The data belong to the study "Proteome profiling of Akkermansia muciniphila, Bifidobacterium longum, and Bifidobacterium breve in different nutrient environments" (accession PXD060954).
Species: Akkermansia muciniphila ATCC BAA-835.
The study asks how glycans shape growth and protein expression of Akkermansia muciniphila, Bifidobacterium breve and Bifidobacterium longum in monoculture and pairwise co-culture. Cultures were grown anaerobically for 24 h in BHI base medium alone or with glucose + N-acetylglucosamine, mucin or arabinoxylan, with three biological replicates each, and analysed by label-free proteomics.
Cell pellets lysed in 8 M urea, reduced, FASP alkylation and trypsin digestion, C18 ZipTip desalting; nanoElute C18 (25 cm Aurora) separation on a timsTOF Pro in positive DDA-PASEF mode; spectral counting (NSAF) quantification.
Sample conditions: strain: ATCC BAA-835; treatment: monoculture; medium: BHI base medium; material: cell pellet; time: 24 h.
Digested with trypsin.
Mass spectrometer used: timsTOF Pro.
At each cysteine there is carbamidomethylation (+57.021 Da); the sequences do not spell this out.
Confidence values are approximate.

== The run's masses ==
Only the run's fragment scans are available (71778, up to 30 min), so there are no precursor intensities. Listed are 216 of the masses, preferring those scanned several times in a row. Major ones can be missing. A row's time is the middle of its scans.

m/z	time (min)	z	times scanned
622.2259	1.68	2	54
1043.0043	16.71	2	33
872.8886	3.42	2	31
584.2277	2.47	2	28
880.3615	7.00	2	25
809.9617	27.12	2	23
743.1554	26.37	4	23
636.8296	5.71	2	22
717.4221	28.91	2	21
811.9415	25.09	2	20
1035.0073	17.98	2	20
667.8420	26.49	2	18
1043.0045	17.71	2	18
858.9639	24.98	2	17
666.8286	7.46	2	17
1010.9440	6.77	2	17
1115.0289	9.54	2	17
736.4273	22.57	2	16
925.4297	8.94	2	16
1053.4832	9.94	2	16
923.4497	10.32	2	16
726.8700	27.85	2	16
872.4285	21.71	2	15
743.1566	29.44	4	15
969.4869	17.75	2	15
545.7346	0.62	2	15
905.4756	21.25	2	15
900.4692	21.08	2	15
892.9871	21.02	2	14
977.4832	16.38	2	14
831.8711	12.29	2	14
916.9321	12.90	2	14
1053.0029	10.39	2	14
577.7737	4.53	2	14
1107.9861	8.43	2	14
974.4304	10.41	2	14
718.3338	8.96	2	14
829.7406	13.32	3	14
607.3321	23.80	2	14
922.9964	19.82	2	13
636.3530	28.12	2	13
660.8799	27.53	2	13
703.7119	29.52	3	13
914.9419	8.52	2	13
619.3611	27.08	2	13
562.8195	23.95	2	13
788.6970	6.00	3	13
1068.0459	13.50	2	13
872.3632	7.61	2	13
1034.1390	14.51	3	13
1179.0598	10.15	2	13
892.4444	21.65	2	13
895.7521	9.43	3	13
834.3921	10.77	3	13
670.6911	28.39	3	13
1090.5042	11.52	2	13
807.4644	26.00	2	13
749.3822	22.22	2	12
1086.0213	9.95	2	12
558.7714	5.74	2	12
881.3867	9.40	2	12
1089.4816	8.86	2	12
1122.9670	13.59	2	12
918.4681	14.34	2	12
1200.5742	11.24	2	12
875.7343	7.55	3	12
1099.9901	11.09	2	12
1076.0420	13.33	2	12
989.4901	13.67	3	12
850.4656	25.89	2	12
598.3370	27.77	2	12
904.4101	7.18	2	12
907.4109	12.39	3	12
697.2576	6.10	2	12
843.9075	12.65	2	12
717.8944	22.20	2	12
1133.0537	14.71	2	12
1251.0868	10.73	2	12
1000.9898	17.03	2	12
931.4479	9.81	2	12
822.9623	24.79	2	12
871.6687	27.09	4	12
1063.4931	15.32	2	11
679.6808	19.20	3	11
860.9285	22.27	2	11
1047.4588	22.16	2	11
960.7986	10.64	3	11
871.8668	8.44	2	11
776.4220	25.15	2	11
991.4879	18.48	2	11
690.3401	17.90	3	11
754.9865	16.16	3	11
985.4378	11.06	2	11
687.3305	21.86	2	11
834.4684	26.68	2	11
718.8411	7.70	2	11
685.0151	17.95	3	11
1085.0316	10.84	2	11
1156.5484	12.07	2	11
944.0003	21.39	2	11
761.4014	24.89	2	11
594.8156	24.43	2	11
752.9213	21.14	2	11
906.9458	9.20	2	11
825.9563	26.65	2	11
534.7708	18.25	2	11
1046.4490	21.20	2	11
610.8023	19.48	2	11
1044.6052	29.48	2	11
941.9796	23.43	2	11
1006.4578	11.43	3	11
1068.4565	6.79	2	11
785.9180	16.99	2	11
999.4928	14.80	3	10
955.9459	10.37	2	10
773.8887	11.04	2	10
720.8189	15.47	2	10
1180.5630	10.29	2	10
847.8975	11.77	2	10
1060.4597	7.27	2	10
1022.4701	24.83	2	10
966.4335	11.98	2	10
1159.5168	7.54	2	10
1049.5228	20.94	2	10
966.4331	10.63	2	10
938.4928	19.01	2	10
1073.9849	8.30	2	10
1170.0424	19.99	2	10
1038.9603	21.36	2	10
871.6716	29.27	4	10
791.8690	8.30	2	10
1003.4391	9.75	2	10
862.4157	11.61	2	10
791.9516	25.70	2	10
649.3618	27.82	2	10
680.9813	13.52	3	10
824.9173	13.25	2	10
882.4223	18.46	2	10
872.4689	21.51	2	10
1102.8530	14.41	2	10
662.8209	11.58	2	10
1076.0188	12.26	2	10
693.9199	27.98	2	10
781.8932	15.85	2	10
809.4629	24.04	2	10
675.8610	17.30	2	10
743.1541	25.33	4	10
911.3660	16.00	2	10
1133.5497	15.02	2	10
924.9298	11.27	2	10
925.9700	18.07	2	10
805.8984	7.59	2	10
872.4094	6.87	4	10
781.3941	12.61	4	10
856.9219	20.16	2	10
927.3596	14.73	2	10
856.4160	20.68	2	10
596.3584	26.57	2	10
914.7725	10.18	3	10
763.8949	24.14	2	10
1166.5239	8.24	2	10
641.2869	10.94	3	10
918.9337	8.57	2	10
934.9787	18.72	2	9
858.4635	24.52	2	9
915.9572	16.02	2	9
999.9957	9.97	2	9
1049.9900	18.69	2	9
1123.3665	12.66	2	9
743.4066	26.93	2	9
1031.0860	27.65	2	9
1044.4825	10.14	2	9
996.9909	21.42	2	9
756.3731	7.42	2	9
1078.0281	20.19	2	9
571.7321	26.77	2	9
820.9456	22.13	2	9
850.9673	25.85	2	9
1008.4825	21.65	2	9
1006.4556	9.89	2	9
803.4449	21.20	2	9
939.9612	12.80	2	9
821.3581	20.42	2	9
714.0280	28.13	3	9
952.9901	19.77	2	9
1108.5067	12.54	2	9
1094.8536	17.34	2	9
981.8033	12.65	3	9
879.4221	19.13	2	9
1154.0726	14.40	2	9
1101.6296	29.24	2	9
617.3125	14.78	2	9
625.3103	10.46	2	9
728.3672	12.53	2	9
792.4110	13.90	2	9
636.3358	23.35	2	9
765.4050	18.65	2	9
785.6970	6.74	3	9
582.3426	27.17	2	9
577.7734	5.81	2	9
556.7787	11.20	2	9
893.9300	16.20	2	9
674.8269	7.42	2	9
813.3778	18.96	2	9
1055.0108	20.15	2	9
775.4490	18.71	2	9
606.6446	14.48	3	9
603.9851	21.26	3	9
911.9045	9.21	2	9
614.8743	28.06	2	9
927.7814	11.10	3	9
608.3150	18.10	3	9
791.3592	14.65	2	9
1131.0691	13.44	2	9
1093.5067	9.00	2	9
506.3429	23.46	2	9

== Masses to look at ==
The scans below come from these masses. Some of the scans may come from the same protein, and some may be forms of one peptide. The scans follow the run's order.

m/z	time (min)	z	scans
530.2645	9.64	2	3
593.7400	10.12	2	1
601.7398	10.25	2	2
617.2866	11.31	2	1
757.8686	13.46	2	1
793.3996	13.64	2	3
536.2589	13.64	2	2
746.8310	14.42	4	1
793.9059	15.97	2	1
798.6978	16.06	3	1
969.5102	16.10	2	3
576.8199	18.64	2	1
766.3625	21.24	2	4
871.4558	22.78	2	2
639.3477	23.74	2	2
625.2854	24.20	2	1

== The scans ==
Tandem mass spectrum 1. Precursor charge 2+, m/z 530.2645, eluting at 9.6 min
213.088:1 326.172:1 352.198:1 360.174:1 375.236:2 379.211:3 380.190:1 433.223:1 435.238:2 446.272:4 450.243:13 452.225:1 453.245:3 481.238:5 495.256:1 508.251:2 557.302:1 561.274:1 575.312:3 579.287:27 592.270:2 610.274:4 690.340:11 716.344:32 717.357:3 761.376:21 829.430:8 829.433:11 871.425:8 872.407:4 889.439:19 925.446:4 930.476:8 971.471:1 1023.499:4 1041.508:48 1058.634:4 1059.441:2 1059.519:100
Ranked matches: {"ETLHEAGFR": "firm"}
From: 4-hydroxythreonine-4-phosphate dehydrogenase (Amuc_1477, B2UL26)
Assignments:
- 1059.519: p
- 716.344: y6
- 579.287: y5
- 450.243: y4
- 829.430: y7
- 930.476: y8
- 481.238: b4
- 610.274: b5
- 379.211: y3
- 453.245: a4
- 592.270: b5-18
- 380.190: LHE internal
- 561.274: y5-18
- 433.223: y4-17
- 213.088: b2-18
- 352.198: TLH internal
- 326.172: b3-18

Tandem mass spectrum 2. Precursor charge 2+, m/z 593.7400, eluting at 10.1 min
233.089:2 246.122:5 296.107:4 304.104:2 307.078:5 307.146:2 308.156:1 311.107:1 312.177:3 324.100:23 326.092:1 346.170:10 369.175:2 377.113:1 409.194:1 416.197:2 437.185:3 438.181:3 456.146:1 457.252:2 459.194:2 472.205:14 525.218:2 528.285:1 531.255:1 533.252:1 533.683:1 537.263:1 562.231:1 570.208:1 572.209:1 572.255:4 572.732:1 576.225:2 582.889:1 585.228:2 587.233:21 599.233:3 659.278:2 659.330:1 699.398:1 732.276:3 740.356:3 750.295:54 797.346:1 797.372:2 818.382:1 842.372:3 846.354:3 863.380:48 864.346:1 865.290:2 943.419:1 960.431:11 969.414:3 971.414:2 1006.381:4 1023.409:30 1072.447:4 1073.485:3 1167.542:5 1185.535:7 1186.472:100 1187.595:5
Ranked matches: {"YCLYDCHR": "firm"}
From: 4Fe-4S ferredoxin iron-sulfur binding domain protein (Amuc_0962, B2UQQ9)
Assignments:
- 1186.472: p
- 750.295: y5
- 863.380: y6
- 1023.409: y7
- 324.100: b2
- 587.233: y4
- 472.205: y3
- 1006.381: y7-17
- 296.107: a2
- 437.185: b3
- 846.354: y6-17
- 312.177: y2
- 585.228: p-17(2+)
- 570.208: y4-17
- 409.194: a3

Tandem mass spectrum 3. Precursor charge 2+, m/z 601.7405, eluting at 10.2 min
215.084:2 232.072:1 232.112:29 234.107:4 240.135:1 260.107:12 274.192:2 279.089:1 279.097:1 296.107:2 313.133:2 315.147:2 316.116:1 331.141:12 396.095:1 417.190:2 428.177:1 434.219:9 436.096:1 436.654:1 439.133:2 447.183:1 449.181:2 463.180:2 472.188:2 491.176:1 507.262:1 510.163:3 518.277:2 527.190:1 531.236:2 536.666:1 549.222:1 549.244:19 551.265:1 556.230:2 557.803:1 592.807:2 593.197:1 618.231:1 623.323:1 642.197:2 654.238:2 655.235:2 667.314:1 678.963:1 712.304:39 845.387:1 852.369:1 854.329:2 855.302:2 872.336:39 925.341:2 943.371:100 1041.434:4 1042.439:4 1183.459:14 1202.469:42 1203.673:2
Ranked matches: {"CVACYDCVR": "firm"}
From: 4Fe-4S ferredoxin iron-sulfur binding domain protein (Amuc_0962, B2UQQ9)
Assignments:
- 943.371: y7
- 1202.469: p
- 712.304: y5
- 872.336: y6
- 232.112: a2
- 549.244: y4
- 331.141: b3
- 260.107: b2
- 434.219: y3
- 1042.439: y8
- 510.163: ACYD internal
- 463.180: y7-18(2+)
- 313.133: b3-18
- 274.192: y2
- 854.329: y6-18
- 472.188: y7(2+)
- 531.236: y4-18
- 855.302: y6-17
- 417.190: y3-17
- 654.238: b5
- 491.176: b4
- 279.097: YD internal

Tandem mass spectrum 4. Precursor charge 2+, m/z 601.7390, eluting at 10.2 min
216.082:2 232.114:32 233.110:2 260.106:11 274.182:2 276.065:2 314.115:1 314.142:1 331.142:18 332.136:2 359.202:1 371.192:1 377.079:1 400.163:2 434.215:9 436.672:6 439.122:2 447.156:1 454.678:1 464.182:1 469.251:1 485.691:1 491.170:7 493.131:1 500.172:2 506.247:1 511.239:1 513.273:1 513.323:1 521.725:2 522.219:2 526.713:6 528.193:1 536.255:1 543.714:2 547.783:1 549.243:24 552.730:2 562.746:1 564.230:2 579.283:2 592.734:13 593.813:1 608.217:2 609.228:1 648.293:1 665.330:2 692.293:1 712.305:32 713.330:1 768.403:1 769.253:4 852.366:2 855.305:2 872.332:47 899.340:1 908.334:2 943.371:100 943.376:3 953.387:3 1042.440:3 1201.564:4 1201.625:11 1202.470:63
Same precursor as scan 3 and at about the same time. The peaks in common include that scan's b3, b4, y3, y4, y5, y6, y7 and y8.
Ranked matches: {"CVACYDCVR": "firm"}
From: 4Fe-4S ferredoxin iron-sulfur binding domain protein (Amuc_0962, B2UQQ9)
Assignments:
- 1202.470: p
- 872.332: y6
- 712.305: y5
- 232.114: a2
- 549.243: y4
- 331.142: b3
- 592.734: p-18(2+)
- 260.106: b2
- 434.215: y3
- 491.170: b4
- 436.672: y6(2+)
- 769.253: b6
- 943.376: y7
- 1042.440: y8
- 855.305: y6-17
- 276.065: DC internal
- 521.725: y8(2+)

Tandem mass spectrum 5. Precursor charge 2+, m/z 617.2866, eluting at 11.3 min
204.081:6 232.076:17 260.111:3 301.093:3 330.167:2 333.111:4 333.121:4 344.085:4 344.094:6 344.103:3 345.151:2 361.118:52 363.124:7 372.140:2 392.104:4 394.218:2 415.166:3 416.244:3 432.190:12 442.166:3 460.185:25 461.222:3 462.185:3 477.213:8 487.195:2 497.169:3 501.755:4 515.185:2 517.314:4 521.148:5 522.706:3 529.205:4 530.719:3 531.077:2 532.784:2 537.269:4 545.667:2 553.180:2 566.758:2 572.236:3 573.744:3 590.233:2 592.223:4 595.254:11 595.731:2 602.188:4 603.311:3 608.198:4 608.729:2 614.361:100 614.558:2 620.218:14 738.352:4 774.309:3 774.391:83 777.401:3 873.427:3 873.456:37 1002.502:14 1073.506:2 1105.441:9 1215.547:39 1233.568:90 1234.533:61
Ranked matches: {"CAEVCPTGAIR": "firm"}
From: 4Fe-4S ferredoxin iron-sulfur binding domain protein (Amuc_0962, B2UQQ9)
Assignments:
- 614.361: y6
- 1233.568: p
- 774.391: y7
- 361.118: b3
- 873.456: y8
- 460.185: b4
- 232.076: b2
- 1002.502: y9
- 620.218: b5
- 432.190: a4
- 204.081: a2
- 517.314: y5
- 592.223: a5
- 537.269: y10(2+)
- 333.121: a3
- 501.755: y9(2+)

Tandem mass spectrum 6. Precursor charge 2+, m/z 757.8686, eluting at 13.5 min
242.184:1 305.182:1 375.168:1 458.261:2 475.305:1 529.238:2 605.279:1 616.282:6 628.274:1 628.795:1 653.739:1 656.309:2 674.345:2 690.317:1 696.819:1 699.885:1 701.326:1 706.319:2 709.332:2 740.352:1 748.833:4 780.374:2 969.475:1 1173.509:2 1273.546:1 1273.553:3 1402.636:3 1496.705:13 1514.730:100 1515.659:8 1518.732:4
Ranked matches: {"LKTDNYAMCLTGK": "good"}
From: 4-hydroxythreonine-4-phosphate dehydrogenase (Amuc_1477, B2UL26)
Assignments:
- 1514.730: p
- 1273.553: y11
- 780.374: y7
- 458.261: b4
- 709.332: y6
- 656.309: b11(2+)
- 529.238: y9(2+)
- 242.184: b2
- 305.182: y3
- 628.274: y11-18(2+)
- 701.326: y12(2+)

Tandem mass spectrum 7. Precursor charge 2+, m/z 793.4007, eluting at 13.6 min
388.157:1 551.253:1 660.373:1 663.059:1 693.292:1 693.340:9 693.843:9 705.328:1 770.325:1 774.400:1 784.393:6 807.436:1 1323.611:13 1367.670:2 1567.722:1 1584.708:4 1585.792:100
Ranked matches: {"LSPDHGTAFNLAGTGK": "tentative"}
From: 4-hydroxythreonine-4-phosphate dehydrogenase (Amuc_1477, B2UL26), if the peptide is right
Assignments:
- 1585.792: p
- 693.843: y14(2+) 13C
- 693.340: y14(2+)
- 784.393: p-18(2+)
- 1367.670: y14-18
- 660.373: y7
- 807.436: y8

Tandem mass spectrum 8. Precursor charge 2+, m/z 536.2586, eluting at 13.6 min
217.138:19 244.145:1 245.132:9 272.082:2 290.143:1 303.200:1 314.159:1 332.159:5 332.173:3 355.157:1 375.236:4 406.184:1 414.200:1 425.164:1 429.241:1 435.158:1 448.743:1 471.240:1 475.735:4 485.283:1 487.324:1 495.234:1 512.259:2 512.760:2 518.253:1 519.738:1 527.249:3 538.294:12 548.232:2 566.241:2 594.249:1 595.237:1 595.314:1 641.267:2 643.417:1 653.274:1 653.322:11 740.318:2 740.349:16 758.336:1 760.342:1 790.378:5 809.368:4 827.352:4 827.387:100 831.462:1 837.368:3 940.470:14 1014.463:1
Ranked matches: {"MLSSDYLSR": "firm"}
From: Uncharacterized protein (Amuc_1661, B2UM35)
Assignments:
- 827.387: y7
- 217.138: a2
- 740.349: y6
- 940.470: y8
- 538.294: y4
- 653.322: y5
- 245.132: b2
- 332.159: b3
- 375.236: y3
- 809.368: y7-18
- 527.249: p-18(2+)
- 244.145: y2-18
- 314.159: b3-18
- 414.200: y7(2+)

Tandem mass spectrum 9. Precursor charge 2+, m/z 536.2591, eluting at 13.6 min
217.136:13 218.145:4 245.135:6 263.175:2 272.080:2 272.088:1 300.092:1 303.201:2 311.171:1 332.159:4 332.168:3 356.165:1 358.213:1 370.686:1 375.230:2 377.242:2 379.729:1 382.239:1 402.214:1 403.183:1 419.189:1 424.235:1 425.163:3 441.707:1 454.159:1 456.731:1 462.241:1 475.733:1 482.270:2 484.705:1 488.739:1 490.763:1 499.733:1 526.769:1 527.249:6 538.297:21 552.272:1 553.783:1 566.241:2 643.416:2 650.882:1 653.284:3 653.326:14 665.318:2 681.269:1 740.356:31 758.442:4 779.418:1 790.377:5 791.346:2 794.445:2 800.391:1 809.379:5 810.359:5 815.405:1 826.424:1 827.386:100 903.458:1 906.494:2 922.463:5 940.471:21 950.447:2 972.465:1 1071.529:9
The same precursor as scan 8 and at about the same time. The peaks in common include that scan's b2, b3, y3, y4, y5, y6, y7 and y8.
Ranked matches: {"MLSSDYLSR": "firm"}
From: Uncharacterized protein (Amuc_1661, B2UM35)
Assignments:
- 827.386: y7
- 740.356: y6
- 940.471: y8
- 538.297: y4
- 653.326: y5
- 217.136: a2
- 245.135: b2
- 527.249: p-18(2+)
- 922.463: y8-18
- 810.359: b7
- 809.379: y7-18
- 332.168: b3
- 375.230: y3
- 358.213: y3-17
- 403.183: LSSD internal
- 370.686: y6(2+)
- 419.189: b4

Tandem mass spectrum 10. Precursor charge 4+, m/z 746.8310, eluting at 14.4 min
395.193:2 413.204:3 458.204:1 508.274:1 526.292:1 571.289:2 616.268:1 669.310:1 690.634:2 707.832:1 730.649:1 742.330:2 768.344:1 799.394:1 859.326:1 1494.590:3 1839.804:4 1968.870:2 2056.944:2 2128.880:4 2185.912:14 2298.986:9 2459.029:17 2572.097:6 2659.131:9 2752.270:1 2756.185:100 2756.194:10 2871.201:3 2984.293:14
Ranked matches: {"LDPSLCIGCGACEHACPVTAERPEER": "good"}
From: 4Fe-4S ferredoxin iron-sulfur binding domain protein (Amuc_0962, B2UQQ9)
Assignments:
- 2459.029: y21
- 2984.293: p
- 2185.912: y19
- 2756.194: y24
- 2298.986: b21
- 2659.131: y23
- 2572.097: y22
- 2128.880: y18
- 2871.201: y25
- 413.204: b4
- 395.193: b4-18
- 742.330: p-18(4+)
- 1968.870: y17
- 571.289: PSLCI internal
- 799.394: b7
- 508.274: b5-18
- 526.292: b5
- 458.204: PSLC internal
- 707.832: y12(2+)

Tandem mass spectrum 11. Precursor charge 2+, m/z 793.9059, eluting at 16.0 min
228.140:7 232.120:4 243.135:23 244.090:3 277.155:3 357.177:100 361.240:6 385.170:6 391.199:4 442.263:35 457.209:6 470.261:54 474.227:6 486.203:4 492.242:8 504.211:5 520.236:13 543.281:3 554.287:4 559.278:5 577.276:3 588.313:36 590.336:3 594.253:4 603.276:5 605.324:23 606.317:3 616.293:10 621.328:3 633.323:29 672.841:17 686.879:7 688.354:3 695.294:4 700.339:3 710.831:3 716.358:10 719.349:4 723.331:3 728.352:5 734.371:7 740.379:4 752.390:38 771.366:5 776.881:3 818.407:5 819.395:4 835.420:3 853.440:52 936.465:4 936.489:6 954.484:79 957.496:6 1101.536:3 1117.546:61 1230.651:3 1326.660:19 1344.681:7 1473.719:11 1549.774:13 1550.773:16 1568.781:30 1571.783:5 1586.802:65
Ranked matches: {"IENLYTTYNNTIK": "firm"}
From: Uncharacterized protein (Amuc_1661, B2UM35)
Assignments:
- 357.177: b3
- 954.484: y8
- 1586.802: p
- 1117.546: y9
- 470.261: b4
- 853.440: y7
- 752.390: y6
- 442.263: a4
- 633.323: b5
- 243.135: b2
- 605.324: a5
- 1326.660: y11-18
- 672.841: y11(2+)
- 520.236: ENLY internal
- 1473.719: y12
- 616.293: b5-17
- 716.358: b6-18
- 492.242: NLYT internal
- 734.371: b6
- 1344.681: y11
- 361.240: y3
- 936.489: y8-18
- 559.278: y9(2+)
- 728.352: y12-18(2+)
- 391.199: NLY internal
- 835.420: b7
- 277.155: LY internal
- 1230.651: y10
- 244.090: EN internal

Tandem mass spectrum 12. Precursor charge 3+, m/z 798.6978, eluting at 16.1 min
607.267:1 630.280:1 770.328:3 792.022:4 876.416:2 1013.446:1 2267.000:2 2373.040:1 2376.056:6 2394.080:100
Ranked matches: {"KYEDAYNQYTELYDHINSK": "tentative"}
From: Uncharacterized protein (Amuc_1661, B2UM35), if the peptide is right
Assignments:
- 2394.080: p
- 770.328: b6
- 876.416: y7
- 607.267: b5

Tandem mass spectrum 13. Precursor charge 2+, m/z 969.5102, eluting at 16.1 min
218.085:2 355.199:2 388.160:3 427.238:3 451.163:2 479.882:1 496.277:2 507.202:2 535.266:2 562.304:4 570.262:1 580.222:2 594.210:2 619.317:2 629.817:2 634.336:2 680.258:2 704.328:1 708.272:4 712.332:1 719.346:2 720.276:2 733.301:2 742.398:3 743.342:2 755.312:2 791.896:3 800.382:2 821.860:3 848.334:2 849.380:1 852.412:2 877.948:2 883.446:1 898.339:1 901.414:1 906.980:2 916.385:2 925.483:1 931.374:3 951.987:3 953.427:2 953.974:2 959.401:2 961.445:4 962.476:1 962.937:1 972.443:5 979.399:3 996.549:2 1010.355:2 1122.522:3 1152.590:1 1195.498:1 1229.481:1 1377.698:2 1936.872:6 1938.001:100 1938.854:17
Ranked matches: {"KLDPTQCVLPPGAGSLER": "tentative"}
From: 4Fe-4S ferredoxin iron-sulfur binding domain protein (Amuc_0962, B2UQQ9), if the peptide is right
Assignments:
- 1938.001: p
- 619.317: y12-18(2+)
- 996.549: y10
- 1377.698: b13
- 1152.590: b10
- 883.446: y9

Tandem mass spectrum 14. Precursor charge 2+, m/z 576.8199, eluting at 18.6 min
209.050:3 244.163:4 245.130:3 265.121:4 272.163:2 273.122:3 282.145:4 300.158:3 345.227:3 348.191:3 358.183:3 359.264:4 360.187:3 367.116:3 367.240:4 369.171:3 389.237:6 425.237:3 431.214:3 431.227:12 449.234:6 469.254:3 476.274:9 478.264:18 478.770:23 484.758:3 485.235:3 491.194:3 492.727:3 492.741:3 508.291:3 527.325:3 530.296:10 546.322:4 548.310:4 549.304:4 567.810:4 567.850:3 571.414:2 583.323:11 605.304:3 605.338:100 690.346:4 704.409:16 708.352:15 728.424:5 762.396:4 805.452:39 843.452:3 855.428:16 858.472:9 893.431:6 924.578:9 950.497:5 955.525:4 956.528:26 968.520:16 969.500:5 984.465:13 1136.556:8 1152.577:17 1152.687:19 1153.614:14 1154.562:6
Ranked matches: {"ALYTVPYIGR": "firm"}
From: 4Fe-4S ferredoxin iron-sulfur binding domain protein (Amuc_0962, B2UQQ9)
Assignments:
- 605.338: y5
- 805.452: y7
- 704.409: y6
- 968.520: y8
- 431.227: b4-18
- 530.296: b5-18
- 449.234: b4
- 950.497: y8-18
- 567.810: p-18(2+)
- 548.310: b5
- 348.191: b3
- 484.758: y8(2+)
- 345.227: y3
- 508.291: y4

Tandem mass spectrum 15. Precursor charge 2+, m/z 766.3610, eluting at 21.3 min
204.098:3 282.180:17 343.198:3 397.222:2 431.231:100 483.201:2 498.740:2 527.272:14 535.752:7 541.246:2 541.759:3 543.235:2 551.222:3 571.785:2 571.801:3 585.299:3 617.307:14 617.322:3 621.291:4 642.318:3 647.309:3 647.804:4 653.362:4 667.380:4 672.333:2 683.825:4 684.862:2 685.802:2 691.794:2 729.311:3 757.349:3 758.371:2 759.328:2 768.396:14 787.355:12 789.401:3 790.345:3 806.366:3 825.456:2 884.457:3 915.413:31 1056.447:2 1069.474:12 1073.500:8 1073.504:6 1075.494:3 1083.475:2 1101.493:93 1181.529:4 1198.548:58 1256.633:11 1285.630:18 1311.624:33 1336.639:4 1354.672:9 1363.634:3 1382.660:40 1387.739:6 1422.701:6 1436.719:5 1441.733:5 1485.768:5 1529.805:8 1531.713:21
Ranked matches: no reliable match

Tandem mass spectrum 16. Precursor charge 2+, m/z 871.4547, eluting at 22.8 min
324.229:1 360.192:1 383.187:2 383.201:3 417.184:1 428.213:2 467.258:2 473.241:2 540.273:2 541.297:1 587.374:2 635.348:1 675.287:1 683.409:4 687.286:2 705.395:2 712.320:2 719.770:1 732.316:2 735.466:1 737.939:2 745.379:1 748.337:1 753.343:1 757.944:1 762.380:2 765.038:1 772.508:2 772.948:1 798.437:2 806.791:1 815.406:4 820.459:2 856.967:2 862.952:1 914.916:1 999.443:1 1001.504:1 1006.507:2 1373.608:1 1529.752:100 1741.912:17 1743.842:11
Ranked matches: not identified

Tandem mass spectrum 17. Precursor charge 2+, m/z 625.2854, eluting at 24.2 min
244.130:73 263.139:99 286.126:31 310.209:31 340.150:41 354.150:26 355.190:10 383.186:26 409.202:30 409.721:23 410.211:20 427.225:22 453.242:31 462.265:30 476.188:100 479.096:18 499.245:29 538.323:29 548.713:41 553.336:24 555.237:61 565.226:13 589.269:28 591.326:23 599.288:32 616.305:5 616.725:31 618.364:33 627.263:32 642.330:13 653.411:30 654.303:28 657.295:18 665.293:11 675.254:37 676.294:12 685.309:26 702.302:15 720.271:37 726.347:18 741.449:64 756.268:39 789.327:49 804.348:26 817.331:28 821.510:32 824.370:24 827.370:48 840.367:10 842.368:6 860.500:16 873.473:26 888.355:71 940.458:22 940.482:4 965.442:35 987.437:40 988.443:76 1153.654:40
Ranked matches: {"AVDPVGDADFPF": "fair"}
From: 4Fe-4S ferredoxin iron-sulfur binding domain protein (Amuc_0962, B2UQQ9), if the peptide is right
Assignments:
- 263.139: y2
- 987.437: b10
- 654.303: b7
- 383.186: b4
- 410.211: y3
- 840.367: b9

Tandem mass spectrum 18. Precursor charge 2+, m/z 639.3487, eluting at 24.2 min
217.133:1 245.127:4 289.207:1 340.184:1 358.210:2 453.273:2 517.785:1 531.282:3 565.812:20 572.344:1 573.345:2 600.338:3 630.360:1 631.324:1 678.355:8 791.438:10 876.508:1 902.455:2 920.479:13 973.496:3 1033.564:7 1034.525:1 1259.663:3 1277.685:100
Ranked matches: {"FPIELFNEIR": "firm"}
From: Uncharacterized protein (Amuc_1661, B2UM35)
Assignments:
- 1277.685: p
- 565.812: y9(2+)
- 920.479: y7
- 791.438: y6
- 678.355: y5
- 1033.564: y8
- 245.127: b2
- 531.282: y4
- 600.338: b5
- 453.273: PIEL internal
- 358.210: b3
- 217.133: a2
- 340.184: PIE internal
- 572.344: a5

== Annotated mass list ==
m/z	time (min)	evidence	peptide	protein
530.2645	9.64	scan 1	ETLHEAGFR	4-hydroxythreonine-4-phosphate dehydrogenase (B2UL26)
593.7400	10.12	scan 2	YCLYDCHR	4Fe-4S ferredoxin iron-sulfur binding domain protein (B2UQQ9)
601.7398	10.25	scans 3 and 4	CVACYDCVR	4Fe-4S ferredoxin iron-sulfur binding domain protein (B2UQQ9)
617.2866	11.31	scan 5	CAEVCPTGAIR	4Fe-4S ferredoxin iron-sulfur binding domain protein (B2UQQ9)
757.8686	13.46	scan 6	LKTDNYAMCLTGK	4-hydroxythreonine-4-phosphate dehydrogenase (B2UL26)
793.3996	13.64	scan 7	LSPDHGTAFNLAGTGK (uncertain)	4-hydroxythreonine-4-phosphate dehydrogenase (B2UL26), if the peptide is right
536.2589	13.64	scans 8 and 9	MLSSDYLSR	Uncharacterized protein (B2UM35)
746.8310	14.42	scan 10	LDPSLCIGCGACEHACPVTAERPEER	4Fe-4S ferredoxin iron-sulfur binding domain protein (B2UQQ9)
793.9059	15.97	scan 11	IENLYTTYNNTIK	Uncharacterized protein (B2UM35)
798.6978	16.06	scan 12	KYEDAYNQYTELYDHINSK (uncertain)	Uncharacterized protein (B2UM35), if the peptide is right
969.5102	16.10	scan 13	KLDPTQCVLPPGAGSLER (uncertain)	4Fe-4S ferredoxin iron-sulfur binding domain protein (B2UQQ9), if the peptide is right
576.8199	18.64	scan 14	ALYTVPYIGR	4Fe-4S ferredoxin iron-sulfur binding domain protein (B2UQQ9)
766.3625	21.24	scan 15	unlabelled	-
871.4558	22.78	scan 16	unlabelled	-
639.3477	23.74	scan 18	FPIELFNEIR	Uncharacterized protein (B2UM35)
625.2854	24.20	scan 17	AVDPVGDADFPF (uncertain)	4Fe-4S ferredoxin iron-sulfur binding domain protein (B2UQQ9), if the peptide is right

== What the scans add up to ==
- Scans 1 and 6: 2 peptides of 4-hydroxythreonine-4-phosphate dehydrogenase (Amuc_1477, B2UL26). These scans cover residues 84-92 and 104-116 of its 289 residues. Scan 7 may belong here too.
- Scans 2, 3, 4, 5, 10 and 14: 5 peptides of 4Fe-4S ferredoxin iron-sulfur binding domain protein (Amuc_0962, B2UQQ9). These scans cover residues 280-288, 420-438, 488-497 and 507-532 of its 588 residues. Scans 13 and 17 may belong here too.
- Scans 8, 9, 11 and 18: 3 peptides of Uncharacterized protein (Amuc_1661, B2UM35). These scans cover residues 1-22 and 35-44 of its 215 residues. Scan 12 may belong here too.